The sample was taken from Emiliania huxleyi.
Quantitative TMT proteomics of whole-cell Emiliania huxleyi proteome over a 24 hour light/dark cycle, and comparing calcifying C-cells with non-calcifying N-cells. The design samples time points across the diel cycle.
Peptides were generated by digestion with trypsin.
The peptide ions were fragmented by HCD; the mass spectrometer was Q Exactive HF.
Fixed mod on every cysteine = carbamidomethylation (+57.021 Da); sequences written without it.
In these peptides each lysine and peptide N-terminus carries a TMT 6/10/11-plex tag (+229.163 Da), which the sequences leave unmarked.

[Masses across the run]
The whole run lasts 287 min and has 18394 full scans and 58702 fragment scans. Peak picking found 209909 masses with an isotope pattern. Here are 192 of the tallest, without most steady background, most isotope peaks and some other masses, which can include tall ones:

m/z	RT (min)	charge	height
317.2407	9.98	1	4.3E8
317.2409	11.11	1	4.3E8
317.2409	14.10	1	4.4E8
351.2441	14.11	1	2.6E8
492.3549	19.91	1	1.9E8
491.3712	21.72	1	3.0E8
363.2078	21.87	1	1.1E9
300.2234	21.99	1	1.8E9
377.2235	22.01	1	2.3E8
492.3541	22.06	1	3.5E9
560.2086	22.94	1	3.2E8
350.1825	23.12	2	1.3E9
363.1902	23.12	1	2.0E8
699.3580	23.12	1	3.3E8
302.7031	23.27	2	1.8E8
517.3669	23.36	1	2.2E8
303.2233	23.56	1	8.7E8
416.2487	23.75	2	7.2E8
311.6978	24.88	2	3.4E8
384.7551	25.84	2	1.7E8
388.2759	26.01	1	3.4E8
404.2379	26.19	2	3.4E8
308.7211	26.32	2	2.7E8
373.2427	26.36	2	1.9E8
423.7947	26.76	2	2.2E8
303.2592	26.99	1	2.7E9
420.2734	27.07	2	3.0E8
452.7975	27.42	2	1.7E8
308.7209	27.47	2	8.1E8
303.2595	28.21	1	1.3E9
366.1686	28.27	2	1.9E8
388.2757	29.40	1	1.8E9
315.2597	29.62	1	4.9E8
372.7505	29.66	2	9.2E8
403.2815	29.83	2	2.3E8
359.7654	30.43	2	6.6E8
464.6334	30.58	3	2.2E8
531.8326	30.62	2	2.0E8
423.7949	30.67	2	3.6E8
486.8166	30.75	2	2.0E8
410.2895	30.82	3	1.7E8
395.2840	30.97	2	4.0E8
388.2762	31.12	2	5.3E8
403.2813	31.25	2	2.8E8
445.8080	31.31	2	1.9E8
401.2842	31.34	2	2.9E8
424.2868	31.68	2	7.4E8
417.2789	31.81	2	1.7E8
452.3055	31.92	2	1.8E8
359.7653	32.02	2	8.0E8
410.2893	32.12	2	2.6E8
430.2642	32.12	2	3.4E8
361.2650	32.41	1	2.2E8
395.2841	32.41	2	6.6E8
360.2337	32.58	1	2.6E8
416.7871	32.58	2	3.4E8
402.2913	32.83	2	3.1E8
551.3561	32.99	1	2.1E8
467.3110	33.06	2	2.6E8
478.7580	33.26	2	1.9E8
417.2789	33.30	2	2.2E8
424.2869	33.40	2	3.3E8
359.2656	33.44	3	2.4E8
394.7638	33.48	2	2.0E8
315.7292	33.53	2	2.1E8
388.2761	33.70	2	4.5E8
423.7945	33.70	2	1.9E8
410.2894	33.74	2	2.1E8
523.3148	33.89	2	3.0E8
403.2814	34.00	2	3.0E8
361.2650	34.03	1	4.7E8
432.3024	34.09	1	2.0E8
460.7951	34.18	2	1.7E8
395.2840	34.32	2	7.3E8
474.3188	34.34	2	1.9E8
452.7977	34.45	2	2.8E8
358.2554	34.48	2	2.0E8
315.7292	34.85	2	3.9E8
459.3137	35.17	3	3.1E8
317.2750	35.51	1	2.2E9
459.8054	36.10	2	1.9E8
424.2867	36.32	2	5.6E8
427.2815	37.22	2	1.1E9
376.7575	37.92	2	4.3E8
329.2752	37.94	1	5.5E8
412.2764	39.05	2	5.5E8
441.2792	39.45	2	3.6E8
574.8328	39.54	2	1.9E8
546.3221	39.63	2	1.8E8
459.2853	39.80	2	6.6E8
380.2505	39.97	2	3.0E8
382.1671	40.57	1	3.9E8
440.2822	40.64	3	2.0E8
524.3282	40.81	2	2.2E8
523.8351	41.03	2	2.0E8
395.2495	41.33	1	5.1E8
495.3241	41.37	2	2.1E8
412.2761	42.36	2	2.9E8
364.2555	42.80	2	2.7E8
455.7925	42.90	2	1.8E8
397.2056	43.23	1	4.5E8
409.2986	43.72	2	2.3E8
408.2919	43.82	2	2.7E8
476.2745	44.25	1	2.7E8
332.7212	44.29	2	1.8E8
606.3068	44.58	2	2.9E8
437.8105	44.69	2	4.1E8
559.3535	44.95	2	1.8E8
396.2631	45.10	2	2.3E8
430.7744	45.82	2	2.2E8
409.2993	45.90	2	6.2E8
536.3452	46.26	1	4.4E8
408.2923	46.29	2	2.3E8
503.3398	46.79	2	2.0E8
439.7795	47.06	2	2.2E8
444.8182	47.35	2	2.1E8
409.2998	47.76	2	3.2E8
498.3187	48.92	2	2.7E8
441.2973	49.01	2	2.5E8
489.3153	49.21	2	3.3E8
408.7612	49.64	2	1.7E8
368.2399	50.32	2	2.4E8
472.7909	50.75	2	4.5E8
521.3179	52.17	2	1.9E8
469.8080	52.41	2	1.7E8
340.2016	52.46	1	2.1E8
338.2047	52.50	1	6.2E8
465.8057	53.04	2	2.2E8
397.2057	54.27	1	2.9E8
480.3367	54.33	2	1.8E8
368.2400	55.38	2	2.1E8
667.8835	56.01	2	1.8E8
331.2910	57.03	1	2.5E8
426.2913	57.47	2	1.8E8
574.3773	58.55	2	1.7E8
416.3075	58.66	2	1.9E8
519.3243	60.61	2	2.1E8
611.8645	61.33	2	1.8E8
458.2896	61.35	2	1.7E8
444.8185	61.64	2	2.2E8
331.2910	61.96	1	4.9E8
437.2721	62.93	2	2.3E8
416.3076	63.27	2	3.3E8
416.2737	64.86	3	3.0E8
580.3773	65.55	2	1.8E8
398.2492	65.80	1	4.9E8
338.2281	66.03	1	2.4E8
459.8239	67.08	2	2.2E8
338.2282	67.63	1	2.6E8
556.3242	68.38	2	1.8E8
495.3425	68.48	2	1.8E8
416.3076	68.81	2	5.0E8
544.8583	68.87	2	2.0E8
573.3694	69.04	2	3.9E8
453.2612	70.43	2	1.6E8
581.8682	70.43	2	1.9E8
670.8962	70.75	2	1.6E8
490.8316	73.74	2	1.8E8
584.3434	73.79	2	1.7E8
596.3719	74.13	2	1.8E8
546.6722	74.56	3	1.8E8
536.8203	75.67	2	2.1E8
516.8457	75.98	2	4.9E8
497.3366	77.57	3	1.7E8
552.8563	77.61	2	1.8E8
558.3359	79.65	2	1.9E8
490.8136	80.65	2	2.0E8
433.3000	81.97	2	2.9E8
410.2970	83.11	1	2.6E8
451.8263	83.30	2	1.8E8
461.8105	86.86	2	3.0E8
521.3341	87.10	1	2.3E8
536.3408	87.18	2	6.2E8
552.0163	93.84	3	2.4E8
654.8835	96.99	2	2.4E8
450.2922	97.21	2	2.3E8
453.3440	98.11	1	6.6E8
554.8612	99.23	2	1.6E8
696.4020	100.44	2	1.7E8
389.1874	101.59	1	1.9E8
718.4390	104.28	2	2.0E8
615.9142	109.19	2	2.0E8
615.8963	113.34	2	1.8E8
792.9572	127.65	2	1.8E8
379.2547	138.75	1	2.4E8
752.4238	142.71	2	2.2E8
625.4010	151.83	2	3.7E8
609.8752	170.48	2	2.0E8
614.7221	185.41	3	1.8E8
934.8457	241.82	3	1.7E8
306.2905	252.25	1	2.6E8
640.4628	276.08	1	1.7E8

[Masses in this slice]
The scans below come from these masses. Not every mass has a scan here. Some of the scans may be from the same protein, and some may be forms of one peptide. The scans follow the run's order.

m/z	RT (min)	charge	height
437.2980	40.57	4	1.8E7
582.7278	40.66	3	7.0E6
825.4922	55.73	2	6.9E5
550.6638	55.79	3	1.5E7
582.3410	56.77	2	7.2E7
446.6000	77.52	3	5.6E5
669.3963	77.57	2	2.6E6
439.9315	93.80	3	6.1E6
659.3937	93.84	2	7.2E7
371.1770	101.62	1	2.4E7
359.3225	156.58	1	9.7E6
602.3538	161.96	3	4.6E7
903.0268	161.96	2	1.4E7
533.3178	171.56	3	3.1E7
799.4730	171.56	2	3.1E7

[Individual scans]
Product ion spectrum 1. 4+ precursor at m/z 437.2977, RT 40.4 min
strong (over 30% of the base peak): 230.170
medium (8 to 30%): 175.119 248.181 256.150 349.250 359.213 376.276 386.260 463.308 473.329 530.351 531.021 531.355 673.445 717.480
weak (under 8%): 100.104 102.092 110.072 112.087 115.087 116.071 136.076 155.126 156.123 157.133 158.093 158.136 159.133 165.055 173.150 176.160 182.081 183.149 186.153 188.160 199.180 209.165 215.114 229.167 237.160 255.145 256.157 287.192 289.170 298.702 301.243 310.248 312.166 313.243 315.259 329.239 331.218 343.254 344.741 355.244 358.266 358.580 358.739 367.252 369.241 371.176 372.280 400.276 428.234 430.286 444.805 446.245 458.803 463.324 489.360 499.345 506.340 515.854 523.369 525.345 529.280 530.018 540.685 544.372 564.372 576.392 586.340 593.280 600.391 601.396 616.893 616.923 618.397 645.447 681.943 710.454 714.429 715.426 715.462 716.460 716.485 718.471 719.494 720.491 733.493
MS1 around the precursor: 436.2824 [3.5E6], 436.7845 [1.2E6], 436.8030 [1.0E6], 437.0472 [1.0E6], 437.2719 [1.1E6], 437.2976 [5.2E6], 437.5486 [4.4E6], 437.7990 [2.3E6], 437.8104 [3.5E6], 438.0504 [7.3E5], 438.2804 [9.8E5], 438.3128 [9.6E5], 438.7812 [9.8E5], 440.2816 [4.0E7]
Proposed peptide: EKKPLSK
Probability: 90%
Source protein: Photosystem II Psb31 protein domain-containing protein (EHUX00137_LOCUS14896, A0A7S3S662)
Assignments:
mz,ion
376.276,y1
463.308,y2
576.392,y3
673.445,y4
515.854,y5(2+)
463.324,y6(3+)
359.213,b1
358.739,b2(2+)
358.580,b3(3+)
358.266,y1-18
331.218,a1
230.170,intact tag

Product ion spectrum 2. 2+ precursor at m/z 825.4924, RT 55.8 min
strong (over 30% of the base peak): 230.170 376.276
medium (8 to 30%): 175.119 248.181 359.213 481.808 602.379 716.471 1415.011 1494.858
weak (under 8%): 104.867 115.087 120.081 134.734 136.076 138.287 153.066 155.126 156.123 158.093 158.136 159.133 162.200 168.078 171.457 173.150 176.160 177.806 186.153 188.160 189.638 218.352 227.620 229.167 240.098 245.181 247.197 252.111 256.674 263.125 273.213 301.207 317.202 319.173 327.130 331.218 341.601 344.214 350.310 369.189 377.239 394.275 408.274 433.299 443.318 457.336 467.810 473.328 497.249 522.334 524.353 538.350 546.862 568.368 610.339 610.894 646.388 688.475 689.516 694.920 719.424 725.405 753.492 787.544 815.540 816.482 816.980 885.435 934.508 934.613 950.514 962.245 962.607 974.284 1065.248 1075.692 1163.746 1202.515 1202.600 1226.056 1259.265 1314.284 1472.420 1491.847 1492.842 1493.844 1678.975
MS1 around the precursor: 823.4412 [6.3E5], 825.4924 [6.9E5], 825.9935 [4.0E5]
Proposed peptide: EKVFIQQGSR
Probability: 95%
Source protein: Photosystem II Psb31 protein domain-containing protein (EHUX00137_LOCUS14896, A0A7S3S662)
Assignments:
mz,ion
175.119,y1
319.173,y3
934.508,y8
646.388,y9(2+)
359.213,b1
716.471,b2
815.540,b3
962.607,b4
1075.692,b5
538.350,b5(2+)
602.379,b6(2+)
694.920,b8(2+)
158.093,y1-17
331.218,a1
688.475,a2
787.544,a3
934.613,a4
816.482,prec-18(2+)
816.980,prec-17(2+)
120.081,imm(F)
230.170,intact tag

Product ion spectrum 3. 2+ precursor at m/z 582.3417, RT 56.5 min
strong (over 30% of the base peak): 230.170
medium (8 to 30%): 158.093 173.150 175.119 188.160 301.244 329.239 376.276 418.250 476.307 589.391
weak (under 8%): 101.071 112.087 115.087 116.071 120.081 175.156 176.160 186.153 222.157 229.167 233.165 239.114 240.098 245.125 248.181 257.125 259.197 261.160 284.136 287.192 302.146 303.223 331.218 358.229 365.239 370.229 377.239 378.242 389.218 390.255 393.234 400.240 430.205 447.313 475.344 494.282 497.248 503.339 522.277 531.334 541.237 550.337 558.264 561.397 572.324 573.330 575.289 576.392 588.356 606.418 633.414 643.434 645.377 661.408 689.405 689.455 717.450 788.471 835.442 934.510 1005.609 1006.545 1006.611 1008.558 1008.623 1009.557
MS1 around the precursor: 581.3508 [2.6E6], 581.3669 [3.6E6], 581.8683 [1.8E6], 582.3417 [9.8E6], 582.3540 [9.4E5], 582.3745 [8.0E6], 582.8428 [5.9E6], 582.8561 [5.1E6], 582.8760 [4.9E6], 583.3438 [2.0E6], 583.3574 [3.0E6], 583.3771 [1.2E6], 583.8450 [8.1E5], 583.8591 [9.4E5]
Against scan 2, this peptide measures about 486.30 Da lighter. The peaks in common include that scan's y1. Shifted by that mass: scan 2's b3 to 329.239 (b1 here), b4 to 476.307 (b2 here), b5 to 589.391 (b3 here).
Proposed peptide: VFIQQGSR
Probability: 98%
Source protein: Photosystem II Psb31 protein domain-containing protein (EHUX00137_LOCUS14896, A0A7S3S662)
Assignments:
mz,ion
175.119,y1
575.289,y5
835.442,y7
329.239,b1
476.307,b2
589.391,b3
717.450,b4
158.093,y1-17
245.125,y2-17
302.146,y3-17
430.205,y4-17
558.264,y5-17
301.244,a1
561.397,a3
689.455,a4
573.330,prec-18(2+)
389.218,internal FIQ
101.071,imm(Q)
112.087,imm(R-17)
120.081,imm(F)
230.170,intact tag

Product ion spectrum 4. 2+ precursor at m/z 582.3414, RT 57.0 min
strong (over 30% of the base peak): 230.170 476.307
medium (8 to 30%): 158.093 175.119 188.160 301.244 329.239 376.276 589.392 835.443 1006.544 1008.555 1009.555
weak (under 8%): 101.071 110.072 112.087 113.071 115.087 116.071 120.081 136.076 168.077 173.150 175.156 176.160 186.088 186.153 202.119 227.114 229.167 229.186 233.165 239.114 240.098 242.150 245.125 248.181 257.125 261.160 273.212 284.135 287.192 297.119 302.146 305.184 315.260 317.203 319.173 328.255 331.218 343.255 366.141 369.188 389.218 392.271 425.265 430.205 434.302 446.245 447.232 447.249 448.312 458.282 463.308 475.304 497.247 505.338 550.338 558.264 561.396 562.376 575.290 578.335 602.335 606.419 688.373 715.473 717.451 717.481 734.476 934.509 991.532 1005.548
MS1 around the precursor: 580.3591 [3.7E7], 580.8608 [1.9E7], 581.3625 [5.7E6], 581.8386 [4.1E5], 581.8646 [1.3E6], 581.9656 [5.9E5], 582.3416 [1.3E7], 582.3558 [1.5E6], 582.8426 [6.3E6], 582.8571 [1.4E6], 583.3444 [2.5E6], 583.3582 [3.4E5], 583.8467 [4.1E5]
Same precursor as scan 3. The peaks in common include that scan's b1, b2, b3, b4, y1, y5 and y7.
Proposed peptide: VFIQQGSR
Probability: 99%
Source protein: Photosystem II Psb31 protein domain-containing protein (EHUX00137_LOCUS14896, A0A7S3S662)
Assignments:
mz,ion
175.119,y1
319.173,y3
447.232,y4
575.290,y5
688.373,y6
835.443,y7
329.239,b1
476.307,b2
589.392,b3
717.451,b4
158.093,y1-17
245.125,y2-17
302.146,y3-17
430.205,y4-17
558.264,y5-17
301.244,a1
448.312,a2
561.396,a3
389.218,internal FIQ
101.071,imm(Q)
112.087,imm(R-17)
120.081,imm(F)
230.170,intact tag

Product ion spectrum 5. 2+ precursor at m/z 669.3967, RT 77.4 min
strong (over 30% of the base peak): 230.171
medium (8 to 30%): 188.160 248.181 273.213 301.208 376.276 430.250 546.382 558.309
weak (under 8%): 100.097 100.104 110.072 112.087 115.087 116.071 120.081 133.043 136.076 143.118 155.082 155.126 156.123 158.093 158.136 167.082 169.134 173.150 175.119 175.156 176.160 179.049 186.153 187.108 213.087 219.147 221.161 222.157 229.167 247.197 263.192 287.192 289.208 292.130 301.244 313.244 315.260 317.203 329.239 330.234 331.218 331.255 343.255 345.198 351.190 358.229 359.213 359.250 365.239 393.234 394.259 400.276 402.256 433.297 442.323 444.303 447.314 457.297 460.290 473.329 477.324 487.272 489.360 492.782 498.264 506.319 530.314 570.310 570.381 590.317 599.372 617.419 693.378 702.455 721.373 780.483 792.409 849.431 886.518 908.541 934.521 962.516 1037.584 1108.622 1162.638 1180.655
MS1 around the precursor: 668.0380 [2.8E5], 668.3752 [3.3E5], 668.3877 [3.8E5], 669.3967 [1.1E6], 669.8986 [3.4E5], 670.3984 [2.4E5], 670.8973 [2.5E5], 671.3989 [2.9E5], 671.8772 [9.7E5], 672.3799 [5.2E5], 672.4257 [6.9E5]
Proposed peptide: AEGAYAGLK
Probability: 99%
Source protein: Photosystem II Psb31 protein domain-containing protein (EHUX00137_LOCUS14896, A0A7S3S662)
Assignments:
mz,ion
376.276,y1
489.360,y2
546.382,y3
617.419,y4
780.483,y5
908.541,y7
1037.584,y8
301.208,b1
430.250,b2
487.272,b3
558.309,b4
721.373,b5
792.409,b6
849.431,b7
962.516,b8
359.250,y1-17
273.213,a1
402.256,a2
530.314,a4
693.378,a5
934.521,a8
292.130,internal GAY
136.076,imm(Y)
230.171,intact tag

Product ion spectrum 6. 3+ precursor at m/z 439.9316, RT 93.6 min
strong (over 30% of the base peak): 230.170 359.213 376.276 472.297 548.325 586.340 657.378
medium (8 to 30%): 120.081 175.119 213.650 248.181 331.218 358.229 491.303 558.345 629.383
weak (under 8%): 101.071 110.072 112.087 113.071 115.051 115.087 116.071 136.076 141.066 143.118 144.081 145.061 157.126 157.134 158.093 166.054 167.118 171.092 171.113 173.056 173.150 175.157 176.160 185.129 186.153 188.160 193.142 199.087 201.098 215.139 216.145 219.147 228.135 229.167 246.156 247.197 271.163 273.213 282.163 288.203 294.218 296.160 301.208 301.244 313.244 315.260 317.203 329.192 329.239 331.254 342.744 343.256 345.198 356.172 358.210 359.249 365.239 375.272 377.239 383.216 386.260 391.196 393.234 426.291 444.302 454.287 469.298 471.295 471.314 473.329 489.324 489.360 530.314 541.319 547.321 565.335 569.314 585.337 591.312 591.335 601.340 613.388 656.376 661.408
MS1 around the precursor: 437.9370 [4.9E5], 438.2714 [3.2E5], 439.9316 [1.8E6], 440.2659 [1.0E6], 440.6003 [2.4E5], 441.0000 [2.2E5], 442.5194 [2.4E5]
Proposed peptide: ELNALGDK
Probability: 99%
Source protein: Photosystem II Psb31 protein domain-containing protein (EHUX00137_LOCUS14896, A0A7S3S662)
Assignments:
mz,ion
376.276,y1
491.303,y2
246.156,y2(2+)
548.325,y3
661.408,y4
359.213,b1
472.297,b2
586.340,b3
657.378,b4
359.249,y1-17
530.314,y3-18
358.210,y5-17(2+)
454.287,b2-18
569.314,b3-17
331.218,a1
444.302,a2
558.345,a3
629.383,a4
143.118,internal LG-28
145.061,internal GD-28
157.134,internal AL-28
171.113,internal LG
173.056,internal GD
185.129,internal AL
228.135,internal LN
230.170,intact tag

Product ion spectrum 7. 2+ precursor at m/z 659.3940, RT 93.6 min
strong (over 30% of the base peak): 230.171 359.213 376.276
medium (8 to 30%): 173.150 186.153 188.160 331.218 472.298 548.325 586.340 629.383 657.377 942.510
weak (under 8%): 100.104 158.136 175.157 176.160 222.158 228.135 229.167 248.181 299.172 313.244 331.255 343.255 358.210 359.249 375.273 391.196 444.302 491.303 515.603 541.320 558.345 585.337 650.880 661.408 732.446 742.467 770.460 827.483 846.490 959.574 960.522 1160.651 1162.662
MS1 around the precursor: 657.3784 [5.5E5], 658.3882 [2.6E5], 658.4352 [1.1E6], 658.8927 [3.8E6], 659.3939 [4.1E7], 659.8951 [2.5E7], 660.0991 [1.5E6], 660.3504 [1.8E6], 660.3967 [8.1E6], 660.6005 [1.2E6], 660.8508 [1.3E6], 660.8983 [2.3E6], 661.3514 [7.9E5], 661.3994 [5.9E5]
Same neutral mass as scan 6, in a different charge state and at about the same time. Shared peaks include that scan's b1, b2, b3, b4, y1, y2, y3 and y4.
Proposed peptide: ELNALGDK
Probability: 99%
Source protein: Photosystem II Psb31 protein domain-containing protein (EHUX00137_LOCUS14896, A0A7S3S662)
Assignments:
mz,ion
376.276,y1
491.303,y2
548.325,y3
661.408,y4
732.446,y5
846.490,y6
959.574,y7
359.213,b1
472.298,b2
586.340,b3
657.377,b4
770.460,b5
827.483,b6
942.510,b7
359.249,y1-17
358.210,y5-17(2+)
331.218,a1
444.302,a2
558.345,a3
629.383,a4
742.467,a5
650.880,prec-17(2+)
228.135,internal LN
299.172,internal LNA
230.171,intact tag

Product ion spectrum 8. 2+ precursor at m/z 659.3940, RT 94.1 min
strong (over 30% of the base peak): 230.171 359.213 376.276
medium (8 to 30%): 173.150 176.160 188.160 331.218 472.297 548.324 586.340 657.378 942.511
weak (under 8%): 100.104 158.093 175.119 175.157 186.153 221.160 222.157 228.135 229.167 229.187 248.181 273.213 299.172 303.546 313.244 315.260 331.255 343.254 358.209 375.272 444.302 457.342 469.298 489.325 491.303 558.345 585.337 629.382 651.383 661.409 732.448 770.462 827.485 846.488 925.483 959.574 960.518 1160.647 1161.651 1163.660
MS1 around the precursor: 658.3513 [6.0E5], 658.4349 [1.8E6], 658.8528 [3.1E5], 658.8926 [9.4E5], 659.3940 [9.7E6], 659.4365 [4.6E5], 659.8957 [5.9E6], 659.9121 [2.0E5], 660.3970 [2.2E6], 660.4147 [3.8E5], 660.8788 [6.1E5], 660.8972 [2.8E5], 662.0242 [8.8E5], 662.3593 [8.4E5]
The same precursor as scan 7. Recurring here: that scan's b7, y1, y2, y3, y4, y5, y6 and y7.
Proposed peptide: ELNALGDK
Probability: 99%
Source protein: Photosystem II Psb31 protein domain-containing protein (EHUX00137_LOCUS14896, A0A7S3S662)
Assignments:
mz,ion
376.276,y1
491.303,y2
548.324,y3
661.409,y4
732.448,y5
846.488,y6
959.574,y7
359.213,b1
472.297,b2
586.340,b3
657.378,b4
770.462,b5
827.485,b6
942.511,b7
358.209,y5-17(2+)
925.483,b7-17
331.218,a1
444.302,a2
558.345,a3
629.382,a4
228.135,internal LN
299.172,internal LNA
230.171,intact tag

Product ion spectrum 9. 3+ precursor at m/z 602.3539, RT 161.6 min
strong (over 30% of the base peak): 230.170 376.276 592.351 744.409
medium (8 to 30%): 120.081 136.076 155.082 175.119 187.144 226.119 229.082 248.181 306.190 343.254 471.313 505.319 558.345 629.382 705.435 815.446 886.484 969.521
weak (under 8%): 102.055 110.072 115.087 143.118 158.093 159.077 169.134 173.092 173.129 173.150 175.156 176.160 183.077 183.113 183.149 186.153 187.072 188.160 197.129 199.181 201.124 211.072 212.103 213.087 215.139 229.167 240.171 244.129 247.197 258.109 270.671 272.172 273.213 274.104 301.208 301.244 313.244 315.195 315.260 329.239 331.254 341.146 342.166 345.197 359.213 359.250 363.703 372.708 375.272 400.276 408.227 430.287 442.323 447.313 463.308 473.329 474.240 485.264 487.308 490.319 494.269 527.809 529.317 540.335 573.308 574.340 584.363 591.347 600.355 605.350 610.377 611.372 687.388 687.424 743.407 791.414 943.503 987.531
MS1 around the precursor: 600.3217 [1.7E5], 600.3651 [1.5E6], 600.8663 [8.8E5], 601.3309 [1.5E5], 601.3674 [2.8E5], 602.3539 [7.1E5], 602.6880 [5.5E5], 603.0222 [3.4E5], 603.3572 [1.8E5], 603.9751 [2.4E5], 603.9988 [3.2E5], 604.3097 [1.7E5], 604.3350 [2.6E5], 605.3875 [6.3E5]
Proposed peptide: LQSADAATILSEK
Probability: 99%
Source protein: Photosystem II Psb31 protein domain-containing protein (EHUX00137_LOCUS14896, A0A7S3S662)
Assignments:
mz,ion
376.276,y1
505.319,y2
592.351,y3
705.435,y4
343.254,b1
471.313,b2
558.345,b3
629.382,b4
744.409,b5
815.446,b6
886.484,b7
987.531,b8
359.250,y1-17
487.308,y2-18
574.340,y3-18
687.424,y4-18
540.335,b3-18
611.372,b4-18
969.521,b8-18
315.260,a1
155.082,internal AT-18
159.077,internal SA
173.092,internal AT
173.129,internal LS-28
183.113,internal LS-18
187.072,internal AD
187.144,internal TI-28
197.129,internal TI-18
201.124,internal LS
215.139,internal TI
226.119,internal AAT-18
244.129,internal AAT
258.109,internal ADA
274.104,internal SAD
102.055,imm(E)
230.170,intact tag

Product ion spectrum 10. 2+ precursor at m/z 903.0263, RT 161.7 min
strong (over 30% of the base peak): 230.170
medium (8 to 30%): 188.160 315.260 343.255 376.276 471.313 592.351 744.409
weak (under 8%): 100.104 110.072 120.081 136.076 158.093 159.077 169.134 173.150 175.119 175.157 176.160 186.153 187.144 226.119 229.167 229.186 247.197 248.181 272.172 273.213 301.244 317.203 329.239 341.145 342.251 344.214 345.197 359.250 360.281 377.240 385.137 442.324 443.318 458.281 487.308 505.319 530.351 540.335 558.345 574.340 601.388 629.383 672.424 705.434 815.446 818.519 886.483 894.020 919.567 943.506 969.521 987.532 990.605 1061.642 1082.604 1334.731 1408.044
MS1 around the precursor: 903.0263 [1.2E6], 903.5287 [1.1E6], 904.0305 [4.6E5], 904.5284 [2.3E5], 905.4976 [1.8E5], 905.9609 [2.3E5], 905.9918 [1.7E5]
Same neutral mass as scan 9, in a different charge state and at about the same time. The peaks in common include that scan's b5, b6, b7, b8, y1, y2, y3 and y4.
Proposed peptide: LQSADAATILSEK
Probability: 99%
Source protein: Photosystem II Psb31 protein domain-containing protein (EHUX00137_LOCUS14896, A0A7S3S662)
Assignments:
mz,ion
376.276,y1
505.319,y2
592.351,y3
705.434,y4
818.519,y5
919.567,y6
990.605,y7
1061.642,y8
1334.731,y11
343.255,b1
471.313,b2
558.345,b3
629.383,b4
744.409,b5
815.446,b6
886.483,b7
987.532,b8
359.250,y1-17
487.308,y2-18
574.340,y3-18
540.335,b3-18
969.521,b8-18
1082.604,b9-18
315.260,a1
443.318,a2
530.351,a3
601.388,a4
894.020,prec-18(2+)
159.077,internal SA
230.170,intact tag

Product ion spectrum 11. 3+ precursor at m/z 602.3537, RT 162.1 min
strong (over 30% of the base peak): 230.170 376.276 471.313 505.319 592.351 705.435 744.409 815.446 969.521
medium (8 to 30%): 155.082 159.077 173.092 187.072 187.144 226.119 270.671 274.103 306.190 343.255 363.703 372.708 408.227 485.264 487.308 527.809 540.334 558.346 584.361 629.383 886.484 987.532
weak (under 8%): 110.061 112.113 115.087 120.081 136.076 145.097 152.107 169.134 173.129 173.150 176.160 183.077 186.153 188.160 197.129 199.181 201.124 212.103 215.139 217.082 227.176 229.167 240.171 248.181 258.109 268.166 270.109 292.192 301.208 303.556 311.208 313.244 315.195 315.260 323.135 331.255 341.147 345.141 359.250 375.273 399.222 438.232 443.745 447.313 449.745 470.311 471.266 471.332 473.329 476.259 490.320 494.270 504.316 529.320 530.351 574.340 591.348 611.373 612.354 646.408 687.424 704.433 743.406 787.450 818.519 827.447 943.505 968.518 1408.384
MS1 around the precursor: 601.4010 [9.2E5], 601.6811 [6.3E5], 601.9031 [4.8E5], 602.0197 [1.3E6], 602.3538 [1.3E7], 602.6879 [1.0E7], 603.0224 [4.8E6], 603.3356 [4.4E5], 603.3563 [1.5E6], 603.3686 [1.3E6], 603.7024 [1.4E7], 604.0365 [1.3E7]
The same precursor as scan 9. Shared peaks include that scan's b5, b6, b7, b8, y1, y2, y3 and y4.
Proposed peptide: LQSADAATILSEK
Probability: 99%
Source protein: Photosystem II Psb31 protein domain-containing protein (EHUX00137_LOCUS14896, A0A7S3S662)
Assignments:
mz,ion
376.276,y1
505.319,y2
592.351,y3
705.435,y4
818.519,y5
343.255,b1
471.313,b2
558.346,b3
629.383,b4
744.409,b5
815.446,b6
886.484,b7
987.532,b8
359.250,y1-17
487.308,y2-18
574.340,y3-18
687.424,y4-18
540.334,b3-18
611.373,b4-18
612.354,b4-17
969.521,b8-18
315.260,a1
530.351,a3
787.450,a6
145.097,internal AT-28
155.082,internal AT-18
159.077,internal SA
173.092,internal AT
173.129,internal LS-28
187.072,internal AD
187.144,internal TI-28
197.129,internal TI-18
199.181,internal IL-28
201.124,internal LS
215.139,internal TI
217.082,internal SE
227.176,internal IL
258.109,internal ADA
274.103,internal SAD
345.141,internal SADA
230.170,intact tag

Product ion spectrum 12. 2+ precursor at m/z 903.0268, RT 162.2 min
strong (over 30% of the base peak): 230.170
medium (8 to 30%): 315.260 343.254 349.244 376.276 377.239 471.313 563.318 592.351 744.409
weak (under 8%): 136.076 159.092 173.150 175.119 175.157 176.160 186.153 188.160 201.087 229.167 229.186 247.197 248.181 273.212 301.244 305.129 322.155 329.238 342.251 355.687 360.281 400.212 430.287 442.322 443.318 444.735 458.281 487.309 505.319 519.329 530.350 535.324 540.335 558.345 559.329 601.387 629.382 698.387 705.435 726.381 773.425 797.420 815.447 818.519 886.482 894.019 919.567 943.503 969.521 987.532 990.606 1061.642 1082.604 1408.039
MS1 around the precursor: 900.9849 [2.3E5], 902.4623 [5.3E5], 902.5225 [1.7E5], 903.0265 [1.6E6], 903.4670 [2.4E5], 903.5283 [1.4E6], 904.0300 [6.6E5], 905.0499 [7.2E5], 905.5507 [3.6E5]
The same neutral mass as scan 11, at another charge and at about the same time. Shared peaks include that scan's b6, b7, b8, y1, y2, y3, y4 and y5.
Proposed peptide: LQSADAATILSEK
Probability: 99%
Source protein: Photosystem II Psb31 protein domain-containing protein (EHUX00137_LOCUS14896, A0A7S3S662)
Assignments:
mz,ion
376.276,y1
505.319,y2
592.351,y3
705.435,y4
818.519,y5
919.567,y6
990.606,y7
1061.642,y8
343.254,b1
471.313,b2
558.345,b3
629.382,b4
744.409,b5
815.447,b6
886.482,b7
987.532,b8
487.309,y2-18
540.335,b3-18
969.521,b8-18
1082.604,b9-18
315.260,a1
443.318,a2
530.350,a3
601.387,a4
894.019,prec-18(2+)
230.170,intact tag

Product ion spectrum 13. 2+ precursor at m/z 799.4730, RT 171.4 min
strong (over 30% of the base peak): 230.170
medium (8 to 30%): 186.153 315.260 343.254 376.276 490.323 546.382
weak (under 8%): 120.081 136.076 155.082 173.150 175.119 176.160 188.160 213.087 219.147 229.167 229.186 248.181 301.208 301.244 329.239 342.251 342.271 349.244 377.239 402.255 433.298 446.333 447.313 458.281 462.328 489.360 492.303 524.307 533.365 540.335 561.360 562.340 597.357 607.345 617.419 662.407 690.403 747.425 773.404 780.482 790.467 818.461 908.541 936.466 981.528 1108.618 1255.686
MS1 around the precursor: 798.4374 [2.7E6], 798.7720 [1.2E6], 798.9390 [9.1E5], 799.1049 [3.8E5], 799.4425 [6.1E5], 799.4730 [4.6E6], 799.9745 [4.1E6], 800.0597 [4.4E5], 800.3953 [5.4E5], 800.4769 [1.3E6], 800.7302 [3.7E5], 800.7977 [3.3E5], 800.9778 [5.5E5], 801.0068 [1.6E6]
Compared with scan 5, this peptide measures about 260.15 Da heavier. Shared peaks include that scan's y1, y2, y3, y4, y5 and y7. Shifted by that mass: scan 5's b1 to 561.360 (b3 here), b2 to 690.403 (b4 here), b3 to 747.425 (b5 here), b4 to 818.461 (b6 here), b5 to 981.528 (b7 here).
Proposed peptide: IFAEGAYAGLK
Probability: 99%
Source protein: Photosystem II Psb31 protein domain-containing protein (EHUX00137_LOCUS14896, A0A7S3S662)
Assignments:
mz,ion
376.276,y1
489.360,y2
546.382,y3
617.419,y4
780.482,y5
908.541,y7
1108.618,y9
1255.686,y10
343.254,b1
490.323,b2
561.360,b3
690.403,b4
747.425,b5
818.461,b6
981.528,b7
315.260,a1
462.328,a2
533.365,a3
662.407,a4
790.467,prec-18(2+)
120.081,imm(F)
136.076,imm(Y)
230.170,intact tag

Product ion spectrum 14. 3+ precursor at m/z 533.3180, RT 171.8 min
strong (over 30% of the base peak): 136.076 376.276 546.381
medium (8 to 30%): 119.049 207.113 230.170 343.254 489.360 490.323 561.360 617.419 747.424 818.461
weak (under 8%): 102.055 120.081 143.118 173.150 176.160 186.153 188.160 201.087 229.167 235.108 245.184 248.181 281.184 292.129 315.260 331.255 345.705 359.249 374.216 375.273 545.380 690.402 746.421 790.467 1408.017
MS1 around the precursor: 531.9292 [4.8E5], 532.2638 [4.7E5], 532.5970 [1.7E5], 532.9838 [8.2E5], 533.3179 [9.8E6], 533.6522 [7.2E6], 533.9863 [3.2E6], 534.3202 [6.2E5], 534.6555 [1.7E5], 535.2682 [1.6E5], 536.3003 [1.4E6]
Same neutral mass as scan 13, at another charge and at about the same time. Recurring here: that scan's b3, b4, b5, b6, y1, y2, y3 and y4.
Proposed peptide: IFAEGAYAGLK
Probability: 99%
Source protein: Photosystem II Psb31 protein domain-containing protein (EHUX00137_LOCUS14896, A0A7S3S662)
Assignments:
mz,ion
376.276,y1
489.360,y2
245.184,y2(2+)
546.381,y3
617.419,y4
343.254,b1
490.323,b2
561.360,b3
690.402,b4
747.424,b5
818.461,b6
359.249,y1-17
315.260,a1
790.467,a6
201.087,internal AE
207.113,internal AY-28
235.108,internal AY
292.129,internal GAY
102.055,imm(E)
120.081,imm(F)
136.076,imm(Y)
230.170,intact tag

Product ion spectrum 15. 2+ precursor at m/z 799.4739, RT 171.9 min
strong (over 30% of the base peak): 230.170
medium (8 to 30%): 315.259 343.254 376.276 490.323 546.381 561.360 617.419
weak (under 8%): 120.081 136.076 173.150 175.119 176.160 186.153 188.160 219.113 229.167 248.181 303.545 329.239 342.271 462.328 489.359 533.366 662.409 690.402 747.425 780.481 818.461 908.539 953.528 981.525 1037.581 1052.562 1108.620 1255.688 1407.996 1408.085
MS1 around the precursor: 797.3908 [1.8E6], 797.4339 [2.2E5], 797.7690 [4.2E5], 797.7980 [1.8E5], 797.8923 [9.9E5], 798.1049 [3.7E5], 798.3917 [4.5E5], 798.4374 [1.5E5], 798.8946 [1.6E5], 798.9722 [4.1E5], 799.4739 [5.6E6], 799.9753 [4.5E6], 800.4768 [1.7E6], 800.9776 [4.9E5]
Same neutral mass as scan 14, at another charge and at about the same time. The peaks in common include scan 14's b3, b4, b5, b6, y1, y2, y3 and y4.
Proposed peptide: IFAEGAYAGLK
Probability: 99%
Source protein: Photosystem II Psb31 protein domain-containing protein (EHUX00137_LOCUS14896, A0A7S3S662)
Assignments:
mz,ion
376.276,y1
489.359,y2
546.381,y3
617.419,y4
780.481,y5
908.539,y7
1037.581,y8
1108.620,y9
1255.688,y10
343.254,b1
490.323,b2
561.360,b3
690.402,b4
747.425,b5
818.461,b6
981.525,b7
1052.562,b8
315.259,a1
462.328,a2
533.366,a3
662.409,a4
953.528,a7
219.113,internal FA
120.081,imm(F)
136.076,imm(Y)
230.170,intact tag

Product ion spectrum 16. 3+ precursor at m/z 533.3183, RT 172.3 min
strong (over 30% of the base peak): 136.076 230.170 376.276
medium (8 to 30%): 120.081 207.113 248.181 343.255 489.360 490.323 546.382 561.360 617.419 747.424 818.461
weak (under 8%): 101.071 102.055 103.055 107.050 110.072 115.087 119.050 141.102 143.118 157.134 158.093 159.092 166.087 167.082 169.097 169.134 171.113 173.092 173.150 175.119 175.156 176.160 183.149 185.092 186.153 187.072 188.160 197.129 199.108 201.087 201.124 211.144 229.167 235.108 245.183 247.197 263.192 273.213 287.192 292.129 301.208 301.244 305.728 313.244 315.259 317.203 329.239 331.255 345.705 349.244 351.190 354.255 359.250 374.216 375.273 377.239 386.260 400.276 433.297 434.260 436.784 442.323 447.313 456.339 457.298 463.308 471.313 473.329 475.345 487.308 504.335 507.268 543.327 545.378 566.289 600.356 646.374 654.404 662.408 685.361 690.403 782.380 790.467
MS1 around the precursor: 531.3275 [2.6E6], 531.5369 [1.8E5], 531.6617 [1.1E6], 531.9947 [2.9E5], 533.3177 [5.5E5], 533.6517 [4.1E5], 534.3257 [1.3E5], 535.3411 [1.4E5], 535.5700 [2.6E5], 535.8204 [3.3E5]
The same neutral mass as scan 15, at another charge and at about the same time. Recurring here: scan 15's b3, b4, b5, b6, y1, y2, y3 and y4.
Proposed peptide: IFAEGAYAGLK
Probability: 99%
Source protein: Photosystem II Psb31 protein domain-containing protein (EHUX00137_LOCUS14896, A0A7S3S662)
Assignments:
mz,ion
376.276,y1
489.360,y2
245.183,y2(2+)
546.382,y3
617.419,y4
343.255,b1
490.323,b2
561.360,b3
690.403,b4
747.424,b5
818.461,b6
359.250,y1-17
315.259,a1
662.408,a4
790.467,a6
143.118,internal GL-28
171.113,internal GL
173.092,internal AE-28
187.072,internal EG
201.087,internal AE
207.113,internal AY-28
235.108,internal AY
292.129,internal GAY
102.055,imm(E)
120.081,imm(F)
136.076,imm(Y)
230.170,intact tag

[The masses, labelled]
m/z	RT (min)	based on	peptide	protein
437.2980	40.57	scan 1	EKKPLSK	Photosystem II Psb31 protein domain-containing protein (A0A7S3S662)
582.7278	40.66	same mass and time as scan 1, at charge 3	EKKPLSK	Photosystem II Psb31 protein domain-containing protein (A0A7S3S662)
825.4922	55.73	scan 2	EKVFIQQGSR	Photosystem II Psb31 protein domain-containing protein (A0A7S3S662)
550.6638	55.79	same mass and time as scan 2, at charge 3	EKVFIQQGSR	Photosystem II Psb31 protein domain-containing protein (A0A7S3S662)
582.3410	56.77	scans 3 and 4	VFIQQGSR	Photosystem II Psb31 protein domain-containing protein (A0A7S3S662)
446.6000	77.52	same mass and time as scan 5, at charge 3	AEGAYAGLK	Photosystem II Psb31 protein domain-containing protein (A0A7S3S662)
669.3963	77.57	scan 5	AEGAYAGLK	Photosystem II Psb31 protein domain-containing protein (A0A7S3S662)
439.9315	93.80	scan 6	ELNALGDK	Photosystem II Psb31 protein domain-containing protein (A0A7S3S662)
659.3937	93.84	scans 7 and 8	ELNALGDK	Photosystem II Psb31 protein domain-containing protein (A0A7S3S662)
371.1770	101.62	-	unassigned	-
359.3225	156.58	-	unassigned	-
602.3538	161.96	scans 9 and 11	LQSADAATILSEK	Photosystem II Psb31 protein domain-containing protein (A0A7S3S662)
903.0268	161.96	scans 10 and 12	LQSADAATILSEK	Photosystem II Psb31 protein domain-containing protein (A0A7S3S662)
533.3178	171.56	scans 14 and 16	IFAEGAYAGLK	Photosystem II Psb31 protein domain-containing protein (A0A7S3S662)
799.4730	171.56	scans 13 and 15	IFAEGAYAGLK	Photosystem II Psb31 protein domain-containing protein (A0A7S3S662)

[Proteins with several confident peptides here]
- Scans 1, 2, 3, 4, 5, 6, 7, 8, 9, 10, 11, 12, 13, 14, 15 and 16: 7 peptides of Photosystem II Psb31 protein domain-containing protein (EHUX00137_LOCUS14896, A0A7S3S662). These scans cover residues 71-80, 84-96 and 101-126 of its 198 residues.